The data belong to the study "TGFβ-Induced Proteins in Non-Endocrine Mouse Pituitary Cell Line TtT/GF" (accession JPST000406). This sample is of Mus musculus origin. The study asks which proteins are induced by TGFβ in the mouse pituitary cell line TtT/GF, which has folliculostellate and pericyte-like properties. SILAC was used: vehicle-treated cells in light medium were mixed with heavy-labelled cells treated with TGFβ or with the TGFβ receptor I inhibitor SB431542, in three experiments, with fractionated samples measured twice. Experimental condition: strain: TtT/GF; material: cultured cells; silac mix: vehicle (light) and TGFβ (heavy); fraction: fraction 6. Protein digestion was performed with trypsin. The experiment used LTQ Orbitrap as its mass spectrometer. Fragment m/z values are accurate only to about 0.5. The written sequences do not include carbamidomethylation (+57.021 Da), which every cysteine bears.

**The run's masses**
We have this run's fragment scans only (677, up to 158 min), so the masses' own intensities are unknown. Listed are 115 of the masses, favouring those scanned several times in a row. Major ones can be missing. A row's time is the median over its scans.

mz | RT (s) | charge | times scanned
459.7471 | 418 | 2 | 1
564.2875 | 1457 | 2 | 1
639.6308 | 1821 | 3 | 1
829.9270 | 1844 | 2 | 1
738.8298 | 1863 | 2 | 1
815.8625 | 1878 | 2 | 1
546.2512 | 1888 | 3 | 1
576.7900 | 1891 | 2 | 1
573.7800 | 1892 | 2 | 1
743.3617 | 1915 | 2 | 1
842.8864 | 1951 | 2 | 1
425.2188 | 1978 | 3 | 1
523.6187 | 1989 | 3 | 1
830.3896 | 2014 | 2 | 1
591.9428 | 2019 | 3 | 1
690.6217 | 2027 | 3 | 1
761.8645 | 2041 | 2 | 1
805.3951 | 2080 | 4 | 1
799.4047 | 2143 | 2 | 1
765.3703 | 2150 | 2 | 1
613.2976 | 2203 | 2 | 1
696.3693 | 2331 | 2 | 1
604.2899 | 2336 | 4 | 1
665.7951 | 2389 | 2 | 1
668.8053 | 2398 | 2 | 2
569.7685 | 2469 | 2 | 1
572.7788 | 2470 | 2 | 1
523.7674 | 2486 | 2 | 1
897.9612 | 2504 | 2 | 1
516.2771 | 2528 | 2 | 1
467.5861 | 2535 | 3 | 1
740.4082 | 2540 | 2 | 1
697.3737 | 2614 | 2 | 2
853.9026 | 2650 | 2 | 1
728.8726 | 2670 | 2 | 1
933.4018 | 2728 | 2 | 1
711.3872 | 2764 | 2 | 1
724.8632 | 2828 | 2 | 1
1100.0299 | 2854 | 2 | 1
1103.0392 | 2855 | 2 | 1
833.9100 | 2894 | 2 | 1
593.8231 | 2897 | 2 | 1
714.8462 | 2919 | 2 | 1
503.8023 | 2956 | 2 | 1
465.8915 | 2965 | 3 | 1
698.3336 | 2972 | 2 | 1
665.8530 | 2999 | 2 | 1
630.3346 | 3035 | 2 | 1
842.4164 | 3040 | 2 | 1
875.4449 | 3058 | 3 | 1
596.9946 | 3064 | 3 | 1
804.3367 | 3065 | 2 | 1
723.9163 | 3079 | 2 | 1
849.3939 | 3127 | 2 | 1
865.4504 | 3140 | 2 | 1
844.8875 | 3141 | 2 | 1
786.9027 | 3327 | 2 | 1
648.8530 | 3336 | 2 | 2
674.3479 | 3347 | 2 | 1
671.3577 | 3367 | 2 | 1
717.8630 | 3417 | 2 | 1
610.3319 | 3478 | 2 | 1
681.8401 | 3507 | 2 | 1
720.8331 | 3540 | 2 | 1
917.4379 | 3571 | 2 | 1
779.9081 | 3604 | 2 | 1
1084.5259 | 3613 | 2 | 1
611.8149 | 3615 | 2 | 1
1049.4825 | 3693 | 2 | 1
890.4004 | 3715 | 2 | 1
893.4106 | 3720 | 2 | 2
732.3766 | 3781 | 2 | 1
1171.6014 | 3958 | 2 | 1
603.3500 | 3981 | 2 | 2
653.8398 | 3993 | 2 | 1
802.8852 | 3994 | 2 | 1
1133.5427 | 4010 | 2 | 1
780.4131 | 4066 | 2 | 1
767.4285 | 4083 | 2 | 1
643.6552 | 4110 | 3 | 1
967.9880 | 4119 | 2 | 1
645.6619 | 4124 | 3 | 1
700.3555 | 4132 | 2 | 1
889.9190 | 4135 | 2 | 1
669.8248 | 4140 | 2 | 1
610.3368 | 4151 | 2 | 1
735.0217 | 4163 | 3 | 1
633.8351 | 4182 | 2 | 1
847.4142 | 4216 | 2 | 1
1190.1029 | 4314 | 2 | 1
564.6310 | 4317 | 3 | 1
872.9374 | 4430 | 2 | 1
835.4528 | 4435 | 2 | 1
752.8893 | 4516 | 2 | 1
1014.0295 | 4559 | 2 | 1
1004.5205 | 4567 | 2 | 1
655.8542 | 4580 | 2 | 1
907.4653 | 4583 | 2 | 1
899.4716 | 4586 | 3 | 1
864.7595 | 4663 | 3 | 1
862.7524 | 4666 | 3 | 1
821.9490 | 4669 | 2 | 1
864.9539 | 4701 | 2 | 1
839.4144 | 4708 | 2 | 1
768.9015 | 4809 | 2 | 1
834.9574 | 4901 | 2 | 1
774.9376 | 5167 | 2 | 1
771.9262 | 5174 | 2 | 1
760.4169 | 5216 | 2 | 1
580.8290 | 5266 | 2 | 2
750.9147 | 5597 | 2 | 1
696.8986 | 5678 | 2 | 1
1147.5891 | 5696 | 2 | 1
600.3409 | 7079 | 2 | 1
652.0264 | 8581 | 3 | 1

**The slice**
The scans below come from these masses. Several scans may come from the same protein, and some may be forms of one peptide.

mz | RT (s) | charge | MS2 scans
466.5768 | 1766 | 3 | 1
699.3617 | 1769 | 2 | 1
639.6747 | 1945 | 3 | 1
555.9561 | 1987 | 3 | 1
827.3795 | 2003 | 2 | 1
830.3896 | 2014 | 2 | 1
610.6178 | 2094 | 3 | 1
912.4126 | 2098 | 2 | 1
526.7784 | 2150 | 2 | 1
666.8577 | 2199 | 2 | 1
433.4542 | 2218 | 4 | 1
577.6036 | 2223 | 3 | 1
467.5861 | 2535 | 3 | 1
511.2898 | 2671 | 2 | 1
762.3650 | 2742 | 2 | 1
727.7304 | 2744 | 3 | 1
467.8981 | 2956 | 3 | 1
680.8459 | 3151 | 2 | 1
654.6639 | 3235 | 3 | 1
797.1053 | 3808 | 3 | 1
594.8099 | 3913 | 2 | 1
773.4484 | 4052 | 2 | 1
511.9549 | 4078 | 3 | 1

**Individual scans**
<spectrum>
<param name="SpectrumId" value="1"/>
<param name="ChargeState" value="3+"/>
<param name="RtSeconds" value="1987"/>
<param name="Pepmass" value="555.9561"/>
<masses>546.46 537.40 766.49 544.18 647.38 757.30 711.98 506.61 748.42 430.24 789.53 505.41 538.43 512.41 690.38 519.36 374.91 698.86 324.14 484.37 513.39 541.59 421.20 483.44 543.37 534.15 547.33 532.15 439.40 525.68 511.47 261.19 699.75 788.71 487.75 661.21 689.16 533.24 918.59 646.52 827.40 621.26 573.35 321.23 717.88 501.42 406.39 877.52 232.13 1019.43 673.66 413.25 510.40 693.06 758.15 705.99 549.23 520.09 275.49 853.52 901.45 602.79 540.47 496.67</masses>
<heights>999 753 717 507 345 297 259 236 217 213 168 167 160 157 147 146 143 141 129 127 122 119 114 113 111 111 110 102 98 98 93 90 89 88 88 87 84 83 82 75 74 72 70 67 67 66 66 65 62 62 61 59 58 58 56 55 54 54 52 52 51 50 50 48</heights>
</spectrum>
What each peak is:
- 232.13: b2
- 374.91: y6 2+
- 413.25: y3
- 439.40: y7 2+
- 496.67: y8 2+
- 501.42: b9-H2O 2+
- 505.41: b13 3+ or y13-H2O 3+
- 510.40: b9 2+
- 511.47: y13 3+
- 573.35: b5
- 647.38: y5
- 661.21: y11 2+
- 693.06: b12 2+
- 717.88: y12 2+
- 748.42: y6
- 757.30: b13 2+ or y13-H2O 2+
- 766.49: y13 2+
- 789.53: b7
- 877.52: y7
- 901.45: b8-NH3
- 918.59: b8
- 1019.43: b9
Top candidate: K[+6.0201]PLVETDETPHMEK[+6.0201] (very strong)
Source protein: Integrator complex subunit 13 (IntS13, Q8QZV7)

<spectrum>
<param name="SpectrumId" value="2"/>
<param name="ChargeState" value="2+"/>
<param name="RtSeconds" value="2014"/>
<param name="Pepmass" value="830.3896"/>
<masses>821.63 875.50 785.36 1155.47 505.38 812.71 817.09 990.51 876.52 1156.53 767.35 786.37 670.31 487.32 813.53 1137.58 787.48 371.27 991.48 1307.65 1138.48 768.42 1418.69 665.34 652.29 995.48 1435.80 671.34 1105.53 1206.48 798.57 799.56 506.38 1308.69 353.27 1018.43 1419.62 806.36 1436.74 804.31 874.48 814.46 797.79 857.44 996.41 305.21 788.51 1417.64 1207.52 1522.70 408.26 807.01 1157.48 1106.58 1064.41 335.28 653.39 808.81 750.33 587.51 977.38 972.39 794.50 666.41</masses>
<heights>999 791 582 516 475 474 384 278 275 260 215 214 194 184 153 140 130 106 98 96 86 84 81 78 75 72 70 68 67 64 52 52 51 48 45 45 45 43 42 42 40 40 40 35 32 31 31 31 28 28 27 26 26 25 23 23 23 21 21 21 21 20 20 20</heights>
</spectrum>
What each peak is:
- 335.28: b3-H2O
- 353.27: b3
- 408.26: y4
- 487.32: y5-H2O
- 505.38: y5
- 506.38: y5 iso1
- 652.29: b6-H2O
- 665.34: y6
- 666.41: y6 iso1
- 670.31: b6
- 671.34: b6 iso1
- 767.35: b7-H2O
- 768.42: b7-H2O iso1
- 785.36: b7
- 786.37: b7 iso1
- 821.63: precursor-H2O 2+
- 857.44: y8-H2O
- 875.50: y8
- 876.52: y8 iso1
- 977.38: b9-H2O
- 990.51: y9
- 991.48: y9 iso1
- 995.48: b9
- 996.41: b9 iso1
- 1105.53: y10
- 1106.58: y10 iso1
- 1137.58: b10-H2O
- 1155.47: b10
- 1156.53: b10 iso1
- 1206.48: y11
- 1207.52: y11 iso1
- 1307.65: y12
- 1308.69: y12 iso1
- 1417.64: y13-H2O
- 1418.69: y13-NH3
- 1419.62: y13-NH3 iso1
- 1435.80: y13
- 1436.74: y13 iso1
- 1522.70: y14
Top candidate: HSQTTDDPLCPPGTK[+6.0201] (very strong)
Source protein: Collagen alpha-1(IV) chain (Col4a1, P02463)

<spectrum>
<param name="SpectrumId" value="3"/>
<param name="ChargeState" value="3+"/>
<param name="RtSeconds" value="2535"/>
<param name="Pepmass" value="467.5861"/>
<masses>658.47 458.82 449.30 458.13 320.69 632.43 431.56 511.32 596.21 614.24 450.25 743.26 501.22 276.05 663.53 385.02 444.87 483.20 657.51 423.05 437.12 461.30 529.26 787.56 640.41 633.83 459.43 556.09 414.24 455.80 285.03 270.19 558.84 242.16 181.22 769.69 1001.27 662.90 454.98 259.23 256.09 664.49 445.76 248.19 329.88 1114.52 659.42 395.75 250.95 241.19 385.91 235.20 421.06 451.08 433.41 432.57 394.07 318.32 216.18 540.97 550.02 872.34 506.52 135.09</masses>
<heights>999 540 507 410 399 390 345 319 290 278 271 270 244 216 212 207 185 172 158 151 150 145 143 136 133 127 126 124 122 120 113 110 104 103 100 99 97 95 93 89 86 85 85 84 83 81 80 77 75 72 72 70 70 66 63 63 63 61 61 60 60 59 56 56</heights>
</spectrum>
What each peak is:
- 135.09: y1-H2O
- 250.95: b4 2+
- 270.19: y2-NH3
- 285.03: b2
- 320.69: y5-H2O 2+
- 329.88: y5 2+
- 394.07: y6 2+
- 414.24: b3
- 437.12: b7 2+
- 483.20: b4-H2O
- 501.22: b4 or b8 2+
- 511.32: y4-H2O
- 529.26: y4
- 550.02: y9-H2O 2+
- 558.84: y9 2+
- 614.24: b5
- 632.43: y10 2+
- 658.47: y5
- 659.42: y5 iso1
- 743.26: b6
- 787.56: y6
- 872.34: b7
- 1001.27: b8
- 1114.52: b9
Top candidate: HFESLEEELK[+6.0201]K[+6.0201] (very strong)
Source protein: Leucine zipper protein 1 (Luzp1, Q8R4U7)

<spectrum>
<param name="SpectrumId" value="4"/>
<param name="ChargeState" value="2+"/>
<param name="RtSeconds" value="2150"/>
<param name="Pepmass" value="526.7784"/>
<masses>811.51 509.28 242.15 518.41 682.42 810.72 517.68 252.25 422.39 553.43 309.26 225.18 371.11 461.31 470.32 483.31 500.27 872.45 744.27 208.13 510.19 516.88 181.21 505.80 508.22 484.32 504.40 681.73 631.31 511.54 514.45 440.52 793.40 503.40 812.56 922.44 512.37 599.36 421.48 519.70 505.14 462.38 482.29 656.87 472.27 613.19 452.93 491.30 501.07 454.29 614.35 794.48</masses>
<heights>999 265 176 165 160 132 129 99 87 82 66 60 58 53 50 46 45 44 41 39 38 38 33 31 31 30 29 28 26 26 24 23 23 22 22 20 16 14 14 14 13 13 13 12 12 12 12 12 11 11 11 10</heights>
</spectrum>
What each peak is:
- 181.21: y1
- 225.18: b2-NH3
- 242.15: b2
- 309.26: y2
- 371.11: b3
- 422.39: y3
- 470.32: y7 2+
- 483.31: b4-NH3
- 500.27: b4
- 501.07: b4 iso1
- 517.68: precursor-H2O 2+
- 553.43: y4
- 631.31: b5
- 682.42: y5
- 744.27: b6
- 793.40: y6-H2O
- 811.51: y6
- 812.56: y6 iso1
- 872.45: b7
- 922.44: y7-NH3
Top candidate: LQEEMLQR[+6.0201] (very strong)
Source protein: Vimentin (Vim, P20152)

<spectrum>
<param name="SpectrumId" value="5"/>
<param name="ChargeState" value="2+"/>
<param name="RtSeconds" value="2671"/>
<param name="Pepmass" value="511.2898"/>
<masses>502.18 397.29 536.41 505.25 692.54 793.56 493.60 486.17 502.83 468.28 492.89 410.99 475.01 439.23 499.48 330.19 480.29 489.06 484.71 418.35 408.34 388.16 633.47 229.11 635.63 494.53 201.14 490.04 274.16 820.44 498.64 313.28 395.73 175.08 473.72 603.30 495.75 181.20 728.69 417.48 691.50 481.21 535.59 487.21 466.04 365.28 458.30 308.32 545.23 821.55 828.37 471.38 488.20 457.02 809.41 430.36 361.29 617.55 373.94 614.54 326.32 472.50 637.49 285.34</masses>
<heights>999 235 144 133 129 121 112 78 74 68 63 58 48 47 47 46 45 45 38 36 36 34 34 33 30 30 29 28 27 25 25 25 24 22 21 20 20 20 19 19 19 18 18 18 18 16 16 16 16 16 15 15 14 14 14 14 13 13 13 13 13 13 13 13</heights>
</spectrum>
What each peak is:
- 201.14: a2
- 229.11: b2
- 330.19: b3
- 397.29: y7 2+
- 408.34: y3
- 468.28: b5-H2O
- 502.18: precursor-H2O 2+
- 536.41: y4
- 635.63: y5
- 692.54: y6
- 793.56: y7
Top candidate: DLTGVQNLR[+6.0201] (very strong)
Source protein: Spectrin alpha chain, non-erythrocytic 1 (Sptan1, P16546)

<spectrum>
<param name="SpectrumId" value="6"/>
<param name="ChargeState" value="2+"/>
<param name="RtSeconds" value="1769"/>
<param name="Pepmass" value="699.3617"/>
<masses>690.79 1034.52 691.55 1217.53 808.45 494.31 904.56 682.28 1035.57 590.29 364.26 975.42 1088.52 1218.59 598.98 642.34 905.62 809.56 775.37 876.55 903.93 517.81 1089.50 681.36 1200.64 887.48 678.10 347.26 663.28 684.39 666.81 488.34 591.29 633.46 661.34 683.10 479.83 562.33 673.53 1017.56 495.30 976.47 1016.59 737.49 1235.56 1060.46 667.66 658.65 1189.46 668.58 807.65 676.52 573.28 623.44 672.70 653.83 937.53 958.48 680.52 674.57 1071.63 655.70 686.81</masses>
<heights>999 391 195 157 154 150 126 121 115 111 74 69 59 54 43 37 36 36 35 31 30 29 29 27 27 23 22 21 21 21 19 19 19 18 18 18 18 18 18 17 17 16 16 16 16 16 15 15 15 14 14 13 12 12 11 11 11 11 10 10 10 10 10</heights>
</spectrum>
What each peak is:
- 347.26: b3-NH3
- 364.26: b3
- 494.31: y4
- 495.30: y4 iso1
- 517.81: y9 2+
- 590.29: b5
- 591.29: b5 iso1
- 598.98: y10 2+
- 642.34: y11 2+
- 690.79: precursor-H2O 2+
- 775.37: b7
- 808.45: y7
- 809.56: y7 iso1
- 887.48: b8-NH3
- 904.56: b8
- 905.62: b8 iso1
- 975.42: b9
- 976.47: b9 iso1
- 1034.52: y9
- 1035.57: y9 iso1
- 1088.52: b10
- 1089.50: b10 iso1
- 1200.64: b11-NH3
- 1217.53: b11
- 1218.59: b11 iso1
Top candidate: NSR[+6.0201]PEANEALER[+6.0201] (very strong)
Source protein: Chloride intracellular channel protein 4 (Clic4, Q9QYB1)

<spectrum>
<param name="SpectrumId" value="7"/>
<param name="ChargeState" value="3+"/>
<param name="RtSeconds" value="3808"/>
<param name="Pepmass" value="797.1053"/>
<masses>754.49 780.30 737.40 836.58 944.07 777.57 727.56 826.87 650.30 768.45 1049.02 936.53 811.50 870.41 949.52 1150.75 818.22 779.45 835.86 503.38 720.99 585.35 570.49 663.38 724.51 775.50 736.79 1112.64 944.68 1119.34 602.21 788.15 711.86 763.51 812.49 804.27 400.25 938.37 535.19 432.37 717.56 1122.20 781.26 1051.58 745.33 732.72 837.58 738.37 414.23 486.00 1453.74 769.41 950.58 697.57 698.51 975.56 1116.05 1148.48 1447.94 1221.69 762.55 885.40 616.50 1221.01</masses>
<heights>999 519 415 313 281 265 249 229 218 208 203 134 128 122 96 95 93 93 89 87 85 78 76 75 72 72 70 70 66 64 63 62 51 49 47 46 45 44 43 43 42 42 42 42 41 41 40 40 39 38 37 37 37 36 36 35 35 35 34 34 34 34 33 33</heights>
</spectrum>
What each peak is:
- 503.38: b5
- 650.30: y6
- 711.86: b14-H2O 2+
- 720.99: b14 2+
- 727.56: y13 2+
- 737.40: y7
- 738.37: y7 iso1
- 768.45: b8
- 769.41: b8 iso1
- 777.57: b15 2+
- 811.50: y15 2+
- 818.22: b16-H2O 2+
- 826.87: b16 2+
- 836.58: y8
- 837.58: y8 iso1
- 870.41: b17 2+
- 936.53: b10
- 944.07: y18 2+
- 949.52: y9
- 950.58: y9 iso1
- 975.56: b19 2+
- 1049.02: y20 2+
- 1112.64: y10
- 1116.05: y21 2+
- 1148.48: b12
- 1150.75: y22-H2O 2+
- 1453.74: y13
Top candidate: ASK[+6.0201]PLPPAPAPDEYLVSPITGEK[+6.0201] (very strong)
Source protein: Splicing factor 3A subunit 1 (Sf3a1, Q8K4Z5)

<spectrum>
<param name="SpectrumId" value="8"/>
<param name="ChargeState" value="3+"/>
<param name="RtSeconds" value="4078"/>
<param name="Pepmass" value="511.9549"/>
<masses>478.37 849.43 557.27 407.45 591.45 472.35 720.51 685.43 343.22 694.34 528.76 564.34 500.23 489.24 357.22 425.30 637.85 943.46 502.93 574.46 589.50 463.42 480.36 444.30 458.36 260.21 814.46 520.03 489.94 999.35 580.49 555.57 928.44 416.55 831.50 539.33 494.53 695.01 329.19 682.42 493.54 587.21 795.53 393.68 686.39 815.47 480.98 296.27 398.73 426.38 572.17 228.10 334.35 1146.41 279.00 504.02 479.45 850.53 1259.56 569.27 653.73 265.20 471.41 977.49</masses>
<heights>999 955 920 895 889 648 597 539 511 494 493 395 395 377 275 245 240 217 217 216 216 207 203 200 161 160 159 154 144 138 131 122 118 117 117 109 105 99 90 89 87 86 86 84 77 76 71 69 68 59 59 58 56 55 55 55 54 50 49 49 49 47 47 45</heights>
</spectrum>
What each peak is:
- 228.10: b2
- 260.21: y2
- 296.27: y5 2+
- 329.19: a3
- 334.35: b6-H2O 2+
- 343.22: b6 2+
- 357.22: b3
- 398.73: b7-H2O 2+
- 407.45: y3
- 425.30: y7 2+
- 444.30: b4
- 463.42: b8-H2O 2+
- 472.35: b8 2+
- 478.37: y4
- 479.45: y4 iso1
- 480.36: y8-H2O 2+
- 489.24: y8 2+
- 520.03: b9-H2O 2+
- 528.76: b9 2+
- 539.33: b5-H2O
- 555.57: b10-H2O 2+
- 557.27: b5
- 564.34: b10 2+
- 574.46: y5-NH3
- 580.49: y10-H2O 2+
- 589.50: y10 2+
- 591.45: y5
- 637.85: b11 2+
- 685.43: b6
- 686.39: b6 iso1
- 694.34: b12 2+
- 720.51: y6
- 814.46: b7
- 815.47: b7 iso1
- 831.50: y7-H2O
- 849.43: y7
- 850.53: y7 iso1
- 943.46: b8
- 977.49: y8
Top candidate: KVESLQEEIAFLK (very strong)
Source protein: Vimentin (Vim, P20152)

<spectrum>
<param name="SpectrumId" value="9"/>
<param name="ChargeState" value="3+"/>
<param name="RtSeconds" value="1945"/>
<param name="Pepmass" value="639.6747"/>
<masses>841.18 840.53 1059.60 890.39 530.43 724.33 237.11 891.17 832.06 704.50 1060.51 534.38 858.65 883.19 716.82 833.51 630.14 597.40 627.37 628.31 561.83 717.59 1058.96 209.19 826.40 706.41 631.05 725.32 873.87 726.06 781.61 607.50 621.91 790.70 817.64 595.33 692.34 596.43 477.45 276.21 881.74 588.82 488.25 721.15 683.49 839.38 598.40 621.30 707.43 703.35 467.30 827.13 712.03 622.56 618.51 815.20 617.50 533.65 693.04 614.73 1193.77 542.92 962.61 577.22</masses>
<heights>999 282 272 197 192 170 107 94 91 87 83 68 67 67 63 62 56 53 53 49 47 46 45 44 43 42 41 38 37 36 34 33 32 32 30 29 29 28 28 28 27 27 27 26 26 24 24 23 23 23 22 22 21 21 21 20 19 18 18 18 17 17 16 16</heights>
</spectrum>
What each peak is:
- 209.19: a2
- 237.11: b2
- 467.30: b4
- 477.45: y4
- 530.43: y10 2+
- 534.38: y5
- 595.33: b5
- 597.40: y11 2+
- 607.50: b10 2+
- 692.34: b12 2+
- 704.50: y7
- 706.41: b6-H2O
- 707.43: b6-H2O iso1
- 724.33: b6
- 725.32: b6 iso1
- 726.06: y13 2+
- 826.40: b15 2+
- 832.06: y15-H2O 2+
- 833.51: y8
- 840.53: b7-H2O
- 841.18: y15 2+
- 883.19: b16 2+
- 890.39: y16 2+
- 962.61: y9
- 1059.60: y10
- 1060.51: y10 iso1
- 1193.77: y11
Top candidate: HVTEQEK[+6.0201]PEEGLGPNIK[+6.0201] (very strong)
Source protein: Dolichyl-diphosphooligosaccharide--protein glycosyltransferase subunit STT3B (Stt3b, Q3TDQ1)

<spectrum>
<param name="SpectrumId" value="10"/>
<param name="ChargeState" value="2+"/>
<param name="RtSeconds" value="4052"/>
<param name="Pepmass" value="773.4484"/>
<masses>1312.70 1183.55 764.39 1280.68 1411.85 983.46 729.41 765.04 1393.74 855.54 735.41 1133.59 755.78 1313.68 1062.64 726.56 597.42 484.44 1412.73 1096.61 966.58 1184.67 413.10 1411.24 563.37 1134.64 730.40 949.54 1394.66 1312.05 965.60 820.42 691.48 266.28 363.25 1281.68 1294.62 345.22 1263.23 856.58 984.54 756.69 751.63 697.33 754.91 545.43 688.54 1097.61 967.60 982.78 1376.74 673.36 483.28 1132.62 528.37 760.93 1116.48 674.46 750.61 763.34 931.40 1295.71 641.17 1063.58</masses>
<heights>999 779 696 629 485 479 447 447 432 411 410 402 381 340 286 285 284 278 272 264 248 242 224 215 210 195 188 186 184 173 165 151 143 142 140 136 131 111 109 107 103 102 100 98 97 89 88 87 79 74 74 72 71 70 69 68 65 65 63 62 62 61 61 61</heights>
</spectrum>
What each peak is:
- 266.28: y2
- 345.22: b3-H2O
- 363.25: b3
- 413.10: y3
- 483.28: y8-H2O 2+
- 484.44: y4
- 545.43: b5-H2O
- 563.37: b5
- 597.42: y5
- 673.36: b6-H2O
- 691.48: b6
- 726.56: y6
- 764.39: precursor-H2O 2+
- 820.42: b7
- 855.54: y7
- 856.58: y7 iso1
- 931.40: b8-H2O
- 949.54: b8
- 965.60: y8-H2O
- 966.58: y8-NH3
- 967.60: y8-NH3 iso1
- 983.46: y8
- 984.54: y8 iso1
- 1062.64: b9
- 1063.58: b9 iso1
- 1096.61: y9
- 1097.61: y9 iso1
- 1116.48: b10-NH3
- 1133.59: b10
- 1134.64: b10 iso1
- 1183.55: y10
- 1184.67: y10 iso1
- 1280.68: b11
- 1281.68: b11 iso1
- 1294.62: y11-H2O
- 1312.70: y11
- 1313.68: y11 iso1
- 1376.74: b12-NH3
- 1393.74: b12
- 1394.66: b12 iso1
- 1411.85: y12
- 1412.73: y12 iso1
Top candidate: K[+6.0201]VESLQEEIAFLK[+6.0201] (very strong)
Source protein: Vimentin (Vim, P20152)

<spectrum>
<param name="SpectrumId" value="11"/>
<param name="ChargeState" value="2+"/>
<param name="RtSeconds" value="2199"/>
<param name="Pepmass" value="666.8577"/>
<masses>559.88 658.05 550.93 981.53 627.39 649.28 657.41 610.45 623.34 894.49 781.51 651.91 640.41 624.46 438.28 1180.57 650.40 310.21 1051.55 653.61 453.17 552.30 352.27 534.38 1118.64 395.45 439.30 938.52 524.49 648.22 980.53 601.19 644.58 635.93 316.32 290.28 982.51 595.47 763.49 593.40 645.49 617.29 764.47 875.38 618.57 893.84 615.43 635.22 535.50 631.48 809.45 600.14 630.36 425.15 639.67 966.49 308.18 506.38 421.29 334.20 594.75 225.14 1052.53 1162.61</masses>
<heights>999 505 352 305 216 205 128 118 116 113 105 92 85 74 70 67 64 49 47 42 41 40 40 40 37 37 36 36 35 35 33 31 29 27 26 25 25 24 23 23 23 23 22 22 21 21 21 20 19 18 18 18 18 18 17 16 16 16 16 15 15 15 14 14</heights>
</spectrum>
What each peak is:
- 334.20: b3-H2O
- 352.27: b3
- 534.38: b5-H2O
- 535.50: b5-H2O iso1
- 550.93: y9-H2O 2+
- 552.30: b5
- 559.88: y9 2+
- 610.45: y10 2+
- 658.05: precursor-H2O 2+
- 763.49: y6-H2O
- 781.51: y6
- 809.45: b7
- 894.49: y7
- 938.52: b8
- 981.53: y8
- 982.51: y8 iso1
- 1051.55: b9
- 1052.53: b9 iso1
- 1118.64: y9
- 1162.61: b10-H2O
- 1180.57: b10
Top candidate: LTHSLQEELEK[+6.0201] (very strong)
Source protein: Dystonin (Dst, Q91ZU6)

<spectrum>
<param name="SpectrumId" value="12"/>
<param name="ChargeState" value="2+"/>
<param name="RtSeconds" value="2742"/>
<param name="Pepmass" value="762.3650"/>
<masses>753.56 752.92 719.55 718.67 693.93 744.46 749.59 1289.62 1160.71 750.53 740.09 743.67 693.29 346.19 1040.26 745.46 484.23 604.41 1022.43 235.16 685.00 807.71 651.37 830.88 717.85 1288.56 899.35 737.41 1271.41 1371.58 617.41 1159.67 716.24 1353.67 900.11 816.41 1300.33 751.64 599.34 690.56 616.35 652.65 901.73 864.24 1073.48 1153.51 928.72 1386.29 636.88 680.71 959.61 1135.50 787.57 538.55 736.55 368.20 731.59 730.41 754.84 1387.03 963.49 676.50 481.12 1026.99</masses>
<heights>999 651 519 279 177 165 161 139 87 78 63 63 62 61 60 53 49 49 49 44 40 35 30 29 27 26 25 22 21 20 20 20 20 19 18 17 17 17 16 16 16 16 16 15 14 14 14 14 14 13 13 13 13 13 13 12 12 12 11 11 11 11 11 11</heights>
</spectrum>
What each peak is:
- 235.16: b2
- 346.19: b3-H2O
- 484.23: y4
- 685.00: y13-H2O 2+
- 693.93: y13 2+
- 737.41: b7
- 753.56: precursor-H2O 2+
- 1022.43: b10-H2O
- 1040.26: b10
- 1160.71: y11
- 1271.41: y12-H2O
- 1289.62: y12
- 1371.58: b13
Top candidate: HPESNTAGMDIFAK[+6.0201] (very strong)
Source protein: Chloride intracellular channel protein 4 (Clic4, Q9QYB1)

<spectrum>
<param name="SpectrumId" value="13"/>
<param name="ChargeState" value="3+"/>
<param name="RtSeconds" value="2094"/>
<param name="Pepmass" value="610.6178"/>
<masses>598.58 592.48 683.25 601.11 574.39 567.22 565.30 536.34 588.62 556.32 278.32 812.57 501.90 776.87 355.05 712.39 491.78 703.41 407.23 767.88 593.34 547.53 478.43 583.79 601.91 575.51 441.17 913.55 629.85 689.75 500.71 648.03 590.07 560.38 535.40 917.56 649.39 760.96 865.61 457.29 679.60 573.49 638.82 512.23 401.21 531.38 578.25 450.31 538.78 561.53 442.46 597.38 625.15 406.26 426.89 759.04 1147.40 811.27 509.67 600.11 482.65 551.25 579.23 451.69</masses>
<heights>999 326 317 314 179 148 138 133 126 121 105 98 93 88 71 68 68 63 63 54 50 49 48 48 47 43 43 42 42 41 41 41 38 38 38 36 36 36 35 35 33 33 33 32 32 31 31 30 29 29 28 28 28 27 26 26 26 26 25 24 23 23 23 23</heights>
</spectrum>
What each peak is:
- 278.32: y2
- 407.23: y3
- 536.34: y4
- 565.30: b11-H2O 2+
- 574.39: b11 2+
- 648.03: b12 2+
- 683.25: y5
- 776.87: b14 2+
- 812.57: y6
- 913.55: y7
- 917.56: b9
Top candidate: VSHQGYGSTTEFEEPR[+6.0201] (very strong)
Source protein: Alpha-2-macroglobulin receptor-associated protein (Lrpap1, P55302)

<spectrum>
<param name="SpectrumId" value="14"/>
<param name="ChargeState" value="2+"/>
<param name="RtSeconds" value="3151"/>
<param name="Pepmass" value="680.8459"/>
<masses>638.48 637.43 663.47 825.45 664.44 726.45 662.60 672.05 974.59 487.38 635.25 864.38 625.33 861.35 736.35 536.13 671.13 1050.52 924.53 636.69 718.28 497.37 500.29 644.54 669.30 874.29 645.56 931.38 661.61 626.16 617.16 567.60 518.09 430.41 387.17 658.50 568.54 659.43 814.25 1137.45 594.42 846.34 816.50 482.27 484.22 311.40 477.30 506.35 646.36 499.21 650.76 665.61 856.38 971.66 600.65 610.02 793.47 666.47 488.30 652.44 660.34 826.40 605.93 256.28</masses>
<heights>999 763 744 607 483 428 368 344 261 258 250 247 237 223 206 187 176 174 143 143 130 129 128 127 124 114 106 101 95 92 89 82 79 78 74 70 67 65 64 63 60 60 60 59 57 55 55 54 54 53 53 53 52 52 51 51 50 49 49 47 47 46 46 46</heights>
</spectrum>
What each peak is:
- 497.37: y4
- 536.13: b5
- 625.33: y6
- 626.16: y6 iso1
- 635.25: b6
- 637.43: y12 2+
- 672.05: precursor-H2O 2+
- 718.28: b7-H2O
- 726.45: y7
- 736.35: b7
- 793.47: b8
- 825.45: y8
- 826.40: y8 iso1
- 846.34: b9-H2O
- 864.38: b9
- 924.53: y9
- 1050.52: b10
- 1137.45: b11
Top candidate: SADYVVTGAWSAK[+6.0201] (very strong)
Source protein: Phosphoserine aminotransferase (Psat1, Q99K85)

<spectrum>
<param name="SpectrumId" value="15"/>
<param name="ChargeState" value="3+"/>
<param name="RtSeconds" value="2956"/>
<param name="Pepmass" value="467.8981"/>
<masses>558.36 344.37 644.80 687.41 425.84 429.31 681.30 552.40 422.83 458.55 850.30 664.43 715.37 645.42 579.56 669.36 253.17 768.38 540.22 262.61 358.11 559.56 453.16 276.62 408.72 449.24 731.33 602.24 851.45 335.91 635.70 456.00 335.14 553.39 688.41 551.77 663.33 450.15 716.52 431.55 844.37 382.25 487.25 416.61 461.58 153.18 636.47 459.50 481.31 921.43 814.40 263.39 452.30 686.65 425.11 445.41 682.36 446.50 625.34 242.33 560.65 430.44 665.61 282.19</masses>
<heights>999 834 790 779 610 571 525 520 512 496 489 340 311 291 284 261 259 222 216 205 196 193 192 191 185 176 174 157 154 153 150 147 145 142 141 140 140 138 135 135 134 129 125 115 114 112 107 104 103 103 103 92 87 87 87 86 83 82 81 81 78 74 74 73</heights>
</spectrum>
What each peak is:
- 153.18: y1
- 276.62: b5 2+
- 282.19: y2
- 344.37: y5 2+
- 382.25: b3
- 422.83: b7 2+
- 425.84: y6 2+
- 429.31: y3
- 430.44: y3 iso1
- 461.58: y7 2+
- 481.31: b4
- 487.25: b8 2+
- 552.40: b5
- 553.39: b5 iso1
- 558.36: y4
- 579.56: y9 2+
- 625.34: b10 2+
- 644.80: y10 2+
- 687.41: y5
- 688.41: y5 iso1
- 715.37: b6
- 716.52: b6 iso1
- 844.37: b7
- 850.30: y6
- 851.45: y6 iso1
- 921.43: y7
Top candidate: LMHVAYEEFEK[+6.0201] (very strong)
Source protein: Cytoplasmic dynein 1 heavy chain 1 (Dync1h1, Q9JHU4)

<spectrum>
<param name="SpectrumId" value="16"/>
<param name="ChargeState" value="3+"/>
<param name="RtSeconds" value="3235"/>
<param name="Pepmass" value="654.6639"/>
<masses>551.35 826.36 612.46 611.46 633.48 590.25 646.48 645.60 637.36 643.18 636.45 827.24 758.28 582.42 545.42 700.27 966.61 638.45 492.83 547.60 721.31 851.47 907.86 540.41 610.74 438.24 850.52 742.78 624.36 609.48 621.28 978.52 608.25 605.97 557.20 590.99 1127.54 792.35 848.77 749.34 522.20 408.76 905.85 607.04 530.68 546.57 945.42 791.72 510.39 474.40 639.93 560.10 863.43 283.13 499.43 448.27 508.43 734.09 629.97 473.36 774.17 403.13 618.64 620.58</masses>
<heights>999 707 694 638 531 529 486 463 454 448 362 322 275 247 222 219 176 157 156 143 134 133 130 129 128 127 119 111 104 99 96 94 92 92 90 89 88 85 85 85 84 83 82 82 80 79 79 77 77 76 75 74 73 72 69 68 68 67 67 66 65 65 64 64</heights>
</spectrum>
What each peak is:
- 283.13: a2
- 448.27: b3
- 492.83: y8 2+
- 551.35: y13 3+
- 557.20: b8 2+
- 605.97: y14 3+
- 608.25: y5
- 612.46: b9-H2O 2+
- 621.28: b9 2+
- 700.27: y11 2+
- 721.31: y6 or a5
- 742.78: b11 2+
- 749.34: b5
- 758.28: y12 2+
- 792.35: b12 2+
- 826.36: y13 2+
- 848.77: b13 2+
- 850.52: y7
- 863.43: b6
- 905.85: b14 2+
- 907.86: y14 2+
- 978.52: b7
Top candidate: FYHDWNDK[+6.0201]EIEVLNK[+6.0201] (very strong)
Source protein: Obg-like ATPase 1 (Ola1, Q9CZ30)

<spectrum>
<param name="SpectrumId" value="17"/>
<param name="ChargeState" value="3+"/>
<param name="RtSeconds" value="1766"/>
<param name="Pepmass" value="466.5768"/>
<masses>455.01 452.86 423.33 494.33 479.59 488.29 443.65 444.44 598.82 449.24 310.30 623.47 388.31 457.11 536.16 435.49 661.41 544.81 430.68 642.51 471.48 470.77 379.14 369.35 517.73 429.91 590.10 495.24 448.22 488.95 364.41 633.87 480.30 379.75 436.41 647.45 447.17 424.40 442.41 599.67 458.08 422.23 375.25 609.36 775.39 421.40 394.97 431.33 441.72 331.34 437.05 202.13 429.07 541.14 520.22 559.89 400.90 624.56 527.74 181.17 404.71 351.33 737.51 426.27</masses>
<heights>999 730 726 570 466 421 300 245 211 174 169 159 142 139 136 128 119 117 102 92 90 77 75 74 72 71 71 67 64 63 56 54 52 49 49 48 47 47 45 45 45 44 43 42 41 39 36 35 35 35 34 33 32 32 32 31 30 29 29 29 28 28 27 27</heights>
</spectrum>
The same neutral mass as scan 6, in a different charge state and at about the same time. Shared peaks include that scan's b7, y4, y10 2+ and y11 2+.
What each peak is:
- 181.17: y1
- 202.13: b2
- 310.30: y2
- 369.35: y6 2+
- 388.31: b7 2+
- 423.33: y3
- 424.40: y3 iso1
- 452.86: b8 2+
- 488.29: b9 2+
- 494.33: y4
- 495.24: y4 iso1
- 544.81: b10 2+
- 598.82: y10 2+
- 609.36: b11 2+
- 623.47: y5
- 624.56: y5 iso1
- 642.51: y11 2+
- 661.41: b6
- 737.51: y6
- 775.39: b7
Top candidate: NSR[+6.0201]PEANEALER[+6.0201] (very strong)
Source protein: Chloride intracellular channel protein 4 (Clic4, Q9QYB1)

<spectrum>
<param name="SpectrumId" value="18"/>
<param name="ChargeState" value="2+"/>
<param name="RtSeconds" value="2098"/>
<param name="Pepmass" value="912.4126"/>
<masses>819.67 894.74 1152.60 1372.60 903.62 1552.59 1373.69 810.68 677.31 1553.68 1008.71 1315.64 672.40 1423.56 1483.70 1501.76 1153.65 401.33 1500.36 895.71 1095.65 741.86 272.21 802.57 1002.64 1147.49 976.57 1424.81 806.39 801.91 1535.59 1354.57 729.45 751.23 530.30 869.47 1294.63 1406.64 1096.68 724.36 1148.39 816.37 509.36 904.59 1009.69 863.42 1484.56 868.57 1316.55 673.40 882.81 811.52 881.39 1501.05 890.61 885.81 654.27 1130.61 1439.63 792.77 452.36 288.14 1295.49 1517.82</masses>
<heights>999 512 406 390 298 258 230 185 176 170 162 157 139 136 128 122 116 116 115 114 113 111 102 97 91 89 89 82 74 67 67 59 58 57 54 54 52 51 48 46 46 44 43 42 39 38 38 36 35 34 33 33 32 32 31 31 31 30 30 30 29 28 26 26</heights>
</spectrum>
Relative to scan 13, this peptide measures about 6.02 Da lighter. Moved by the same mass: scan 13's y2 to 272.21, y3 to 401.33, y4 to 530.30, y5 to 677.31, y6 to 806.39.
What each peak is:
- 272.21: y2
- 401.33: y3
- 452.36: b4
- 509.36: b5
- 530.30: y4
- 654.27: b6-H2O
- 672.40: b6
- 673.40: b6 iso1
- 677.31: y5
- 729.45: b7
- 741.86: y13-H2O 2+
- 806.39: y6
- 810.68: y14-H2O 2+
- 816.37: b8
- 819.67: y14 2+
- 903.62: precursor-H2O 2+
- 1008.71: y8
- 1009.69: y8 iso1
- 1095.65: y9
- 1096.68: y9 iso1
- 1130.61: b11-NH3
- 1147.49: b11
- 1148.39: b11 iso1
- 1152.60: y10
- 1153.65: y10 iso1
- 1294.63: b12
- 1295.49: b12 iso1
- 1315.64: y11
- 1316.55: y11 iso1
- 1354.57: y12-H2O
- 1372.60: y12
- 1373.69: y12 iso1
- 1406.64: b13-NH3
- 1423.56: b13
- 1483.70: y13-NH3
- 1484.56: y13-NH3 iso1
- 1535.59: b14-NH3
- 1552.59: b14
- 1553.68: b14 iso1
Top candidate: VSHQGYGSTTEFEEPR (very strong)
Source protein: Alpha-2-macroglobulin receptor-associated protein (Lrpap1, P55302)

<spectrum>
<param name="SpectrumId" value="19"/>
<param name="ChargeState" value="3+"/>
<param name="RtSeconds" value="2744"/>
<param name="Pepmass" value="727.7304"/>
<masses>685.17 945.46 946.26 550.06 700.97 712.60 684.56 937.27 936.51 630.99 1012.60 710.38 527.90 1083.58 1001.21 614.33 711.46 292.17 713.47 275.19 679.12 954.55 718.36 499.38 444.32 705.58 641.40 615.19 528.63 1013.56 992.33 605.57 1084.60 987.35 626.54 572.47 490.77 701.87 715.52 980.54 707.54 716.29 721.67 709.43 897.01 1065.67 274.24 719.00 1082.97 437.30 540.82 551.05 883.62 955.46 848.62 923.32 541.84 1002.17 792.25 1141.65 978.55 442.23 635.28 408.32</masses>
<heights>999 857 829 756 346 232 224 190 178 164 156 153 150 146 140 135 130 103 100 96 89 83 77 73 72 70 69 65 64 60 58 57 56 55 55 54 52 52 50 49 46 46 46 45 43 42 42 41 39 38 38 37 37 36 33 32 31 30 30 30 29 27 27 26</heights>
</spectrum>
What each peak is:
- 274.24: b2-H2O
- 275.19: b2-NH3
- 292.17: b2
- 550.06: y9 2+
- 614.33: y10 2+
- 630.99: y16 3+
- 679.12: y11 2+
- 685.17: y17 3+
- 710.38: b6-H2O
- 848.62: y14 2+
- 897.01: y15 2+
- 936.51: b8-H2O or y16-H2O 2+
- 945.46: y16 2+
- 954.55: b8
- 955.46: b8 iso1
- 1001.21: b17 2+
- 1083.58: b9
- 1084.60: b9 iso1
Top candidate: ER[+6.0201]PPIEPEETPPR[+6.0201]PSLYR[+6.0201] (very strong)
Source protein: Acylglycerol kinase, mitochondrial (Agk, Q9ESW4)

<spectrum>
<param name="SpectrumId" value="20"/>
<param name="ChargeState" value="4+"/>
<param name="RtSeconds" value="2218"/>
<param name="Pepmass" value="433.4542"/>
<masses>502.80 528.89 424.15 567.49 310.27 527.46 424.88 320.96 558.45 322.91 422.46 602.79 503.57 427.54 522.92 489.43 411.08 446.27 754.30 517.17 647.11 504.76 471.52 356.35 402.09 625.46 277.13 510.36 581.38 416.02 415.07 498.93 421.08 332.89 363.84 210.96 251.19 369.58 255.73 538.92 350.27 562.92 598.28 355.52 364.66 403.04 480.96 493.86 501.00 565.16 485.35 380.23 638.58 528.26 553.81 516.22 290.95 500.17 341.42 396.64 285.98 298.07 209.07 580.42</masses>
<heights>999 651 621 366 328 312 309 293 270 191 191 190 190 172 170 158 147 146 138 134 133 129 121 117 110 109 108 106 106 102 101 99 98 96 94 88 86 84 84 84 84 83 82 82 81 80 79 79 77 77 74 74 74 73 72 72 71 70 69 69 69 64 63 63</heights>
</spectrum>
What each peak is:
- 310.27: y2
- 356.35: b3
- 421.08: b8 2+
- 489.43: b9 2+
- 493.86: y7-H2O 2+
- 502.80: y7 2+
- 510.36: b5-NH3
- 527.46: b5
- 528.26: b5 iso1
- 528.89: y13 3+
- 553.81: b10 2+
- 567.49: y8 2+
- 580.42: b6-H2O
- 581.38: b6-NH3
- 598.28: b6
- 625.46: y4
- 647.11: b11 2+
- 754.30: y5
Top candidate: FAHGNAELHEWEER[+6.0201] (very strong)
Source protein: C3H1-type domain-containing protein (Zc3h7a, Q3UBH9)

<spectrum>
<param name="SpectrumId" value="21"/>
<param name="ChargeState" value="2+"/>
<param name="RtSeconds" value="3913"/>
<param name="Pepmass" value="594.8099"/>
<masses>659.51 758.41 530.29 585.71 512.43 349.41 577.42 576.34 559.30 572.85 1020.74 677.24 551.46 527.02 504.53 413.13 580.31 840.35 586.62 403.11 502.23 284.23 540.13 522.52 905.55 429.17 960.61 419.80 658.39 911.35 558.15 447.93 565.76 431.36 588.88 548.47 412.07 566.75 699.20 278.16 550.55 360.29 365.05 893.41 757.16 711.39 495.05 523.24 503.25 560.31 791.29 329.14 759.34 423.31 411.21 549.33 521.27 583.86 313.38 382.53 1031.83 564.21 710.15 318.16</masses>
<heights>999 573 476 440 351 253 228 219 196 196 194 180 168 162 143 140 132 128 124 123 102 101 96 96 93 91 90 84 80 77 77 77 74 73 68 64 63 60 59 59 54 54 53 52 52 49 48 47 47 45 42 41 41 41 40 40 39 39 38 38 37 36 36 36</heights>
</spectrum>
What each peak is:
- 278.16: y2
- 284.23: b3
- 349.41: y3
- 413.13: b4-H2O
- 431.36: b4
- 512.43: y4
- 530.29: b5
- 559.30: y9 2+
- 585.71: precursor-H2O 2+
- 659.51: y5
- 677.24: b6
- 758.41: y6
- 759.34: y6 iso1
- 840.35: b7
- 893.41: b8-H2O
- 905.55: y7
- 911.35: b8
- 1020.74: y8
Top candidate: APDFVFYAPR[+6.0201] (very strong)
Source protein: Moesin (Msn, P26041) (or a close relative)

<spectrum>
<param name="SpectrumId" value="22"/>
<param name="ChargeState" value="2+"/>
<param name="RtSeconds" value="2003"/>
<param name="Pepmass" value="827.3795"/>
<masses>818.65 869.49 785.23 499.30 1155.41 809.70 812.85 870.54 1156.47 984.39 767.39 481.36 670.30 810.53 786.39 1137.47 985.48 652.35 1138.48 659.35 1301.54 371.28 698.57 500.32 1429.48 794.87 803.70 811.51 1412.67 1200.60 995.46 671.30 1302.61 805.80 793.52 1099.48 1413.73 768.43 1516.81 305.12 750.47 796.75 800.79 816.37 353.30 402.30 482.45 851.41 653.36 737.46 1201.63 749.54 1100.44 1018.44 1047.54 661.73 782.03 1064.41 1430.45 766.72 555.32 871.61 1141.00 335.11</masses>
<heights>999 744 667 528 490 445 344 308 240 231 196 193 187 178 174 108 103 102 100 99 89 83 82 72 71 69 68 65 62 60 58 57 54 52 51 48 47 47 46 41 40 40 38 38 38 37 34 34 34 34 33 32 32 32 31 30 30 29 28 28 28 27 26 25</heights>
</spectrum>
Relative to scan 2, this peptide measures about 6.02 Da lighter. Recurring here: scan 2's b6, b7, b9 and b10. Shifted by that mass: scan 2's y4 to 402.30, y5 to 499.30, y6 to 659.35, y8 to 869.49, y9 to 984.39.
What each peak is:
- 305.12: y3
- 335.11: b3-H2O
- 402.30: y4
- 481.36: y5-H2O
- 482.45: y5-H2O iso1
- 499.30: y5
- 500.32: y5 iso1
- 555.32: b5
- 652.35: b6-H2O
- 659.35: y6
- 670.30: b6
- 671.30: b6 iso1
- 767.39: b7-H2O
- 768.43: b7-H2O iso1
- 785.23: b7
- 786.39: b7 iso1
- 818.65: precursor-H2O 2+
- 851.41: y8-H2O
- 869.49: y8
- 870.54: y8 iso1
- 984.39: y9
- 985.48: y9 iso1
- 995.46: b9
- 1099.48: y10
- 1100.44: y10 iso1
- 1137.47: b10-H2O
- 1155.41: b10
- 1156.47: b10 iso1
- 1200.60: y11
- 1201.63: y11 iso1
- 1301.54: y12
- 1302.61: y12 iso1
- 1412.67: y13-NH3
- 1413.73: y13-NH3 iso1
- 1429.48: y13
- 1430.45: y13 iso1
- 1516.81: y14
Top candidate: HSQTTDDPLCPPGTK (very strong)
Source protein: Collagen alpha-1(IV) chain (Col4a1, P02463)

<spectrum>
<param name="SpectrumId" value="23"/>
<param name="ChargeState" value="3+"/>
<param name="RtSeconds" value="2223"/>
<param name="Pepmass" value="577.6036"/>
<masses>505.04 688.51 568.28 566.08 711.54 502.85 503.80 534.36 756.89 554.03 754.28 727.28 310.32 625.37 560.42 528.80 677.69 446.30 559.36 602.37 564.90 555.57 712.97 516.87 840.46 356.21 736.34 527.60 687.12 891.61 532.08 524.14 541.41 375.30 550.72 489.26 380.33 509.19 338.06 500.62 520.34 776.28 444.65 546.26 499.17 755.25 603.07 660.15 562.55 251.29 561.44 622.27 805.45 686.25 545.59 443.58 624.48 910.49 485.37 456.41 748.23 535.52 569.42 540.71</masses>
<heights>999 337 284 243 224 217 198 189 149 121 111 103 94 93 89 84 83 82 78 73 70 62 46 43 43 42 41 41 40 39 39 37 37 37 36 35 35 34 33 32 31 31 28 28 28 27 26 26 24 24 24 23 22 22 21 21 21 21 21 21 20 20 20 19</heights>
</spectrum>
Same neutral mass as scan 20, in a different charge state and at about the same time. The peaks in common include that scan's b3, b10 2+, y2, y4, y5, y7 2+ and y13 3+.
What each peak is:
- 310.32: y2
- 356.21: b3
- 446.30: y6 2+
- 502.85: y7 2+
- 505.04: y12 3+
- 528.80: y13 3+
- 554.03: b10 2+
- 625.37: y4
- 688.51: y11 2+
- 711.54: b12 2+
- 727.28: b7
- 736.34: y5-H2O
- 754.28: y5
- 755.25: y5 iso1
- 756.89: y12 2+
- 840.46: b8
Top candidate: FAHGNAELHEWEER[+6.0201] (very strong)
Source protein: C3H1-type domain-containing protein (Zc3h7a, Q3UBH9)

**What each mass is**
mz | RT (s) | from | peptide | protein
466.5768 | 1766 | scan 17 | NSR[+6.0201]PEANEALER[+6.0201] | Clic4
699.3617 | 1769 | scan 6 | NSR[+6.0201]PEANEALER[+6.0201] | Clic4
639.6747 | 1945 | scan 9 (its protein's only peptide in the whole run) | HVTEQEK[+6.0201]PEEGLGPNIK[+6.0201] | Stt3b (rests on one peptide)
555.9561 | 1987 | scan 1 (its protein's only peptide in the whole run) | K[+6.0201]PLVETDETPHMEK[+6.0201] | IntS13 (rests on one peptide)
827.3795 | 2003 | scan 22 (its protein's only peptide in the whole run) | HSQTTDDPLCPPGTK | Col4a1 (rests on one peptide)
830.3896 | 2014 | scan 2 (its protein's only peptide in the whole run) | HSQTTDDPLCPPGTK[+6.0201] | Col4a1 (rests on one peptide)
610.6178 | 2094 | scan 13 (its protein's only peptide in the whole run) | VSHQGYGSTTEFEEPR[+6.0201] | Lrpap1 (rests on one peptide)
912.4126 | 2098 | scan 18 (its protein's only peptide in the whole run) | VSHQGYGSTTEFEEPR | Lrpap1 (rests on one peptide)
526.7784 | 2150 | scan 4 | LQEEMLQR[+6.0201] | Vim
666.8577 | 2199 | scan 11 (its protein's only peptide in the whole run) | LTHSLQEELEK[+6.0201] | Dst (rests on one peptide)
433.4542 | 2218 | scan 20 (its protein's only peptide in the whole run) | FAHGNAELHEWEER[+6.0201] | Zc3h7a (rests on one peptide)
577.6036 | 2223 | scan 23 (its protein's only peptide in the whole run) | FAHGNAELHEWEER[+6.0201] | Zc3h7a (rests on one peptide)
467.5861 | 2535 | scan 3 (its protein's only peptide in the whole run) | HFESLEEELK[+6.0201]K[+6.0201] | Luzp1 (rests on one peptide)
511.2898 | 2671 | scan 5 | DLTGVQNLR[+6.0201] | Sptan1
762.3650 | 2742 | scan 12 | HPESNTAGMDIFAK[+6.0201] | Clic4
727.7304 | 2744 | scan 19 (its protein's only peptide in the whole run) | ER[+6.0201]PPIEPEETPPR[+6.0201]PSLYR[+6.0201] | Agk (rests on one peptide)
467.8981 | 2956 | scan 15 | LMHVAYEEFEK[+6.0201] | Dync1h1
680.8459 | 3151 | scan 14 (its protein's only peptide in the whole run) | SADYVVTGAWSAK[+6.0201] | Psat1 (rests on one peptide)
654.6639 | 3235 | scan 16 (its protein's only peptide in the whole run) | FYHDWNDK[+6.0201]EIEVLNK[+6.0201] | Ola1 (rests on one peptide)
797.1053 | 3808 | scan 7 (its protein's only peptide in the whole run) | ASK[+6.0201]PLPPAPAPDEYLVSPITGEK[+6.0201] | Sf3a1 (rests on one peptide)
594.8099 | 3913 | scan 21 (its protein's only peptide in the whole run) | APDFVFYAPR[+6.0201] | Msn (or a close relative) (rests on one peptide)
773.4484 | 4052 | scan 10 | K[+6.0201]VESLQEEIAFLK[+6.0201] | Vim
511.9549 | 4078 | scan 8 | KVESLQEEIAFLK | Vim

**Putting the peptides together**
- Scans 4, 8 and 10: 2 peptides of Vimentin (Vim, P20152). These scans cover residues 189-196 and 223-235 of its 466 residues.
- Scans 6, 12 and 17: 2 peptides of Chloride intracellular channel protein 4 (Clic4, Q9QYB1). These scans cover residues 111-124 and 131-142 of its 253 residues.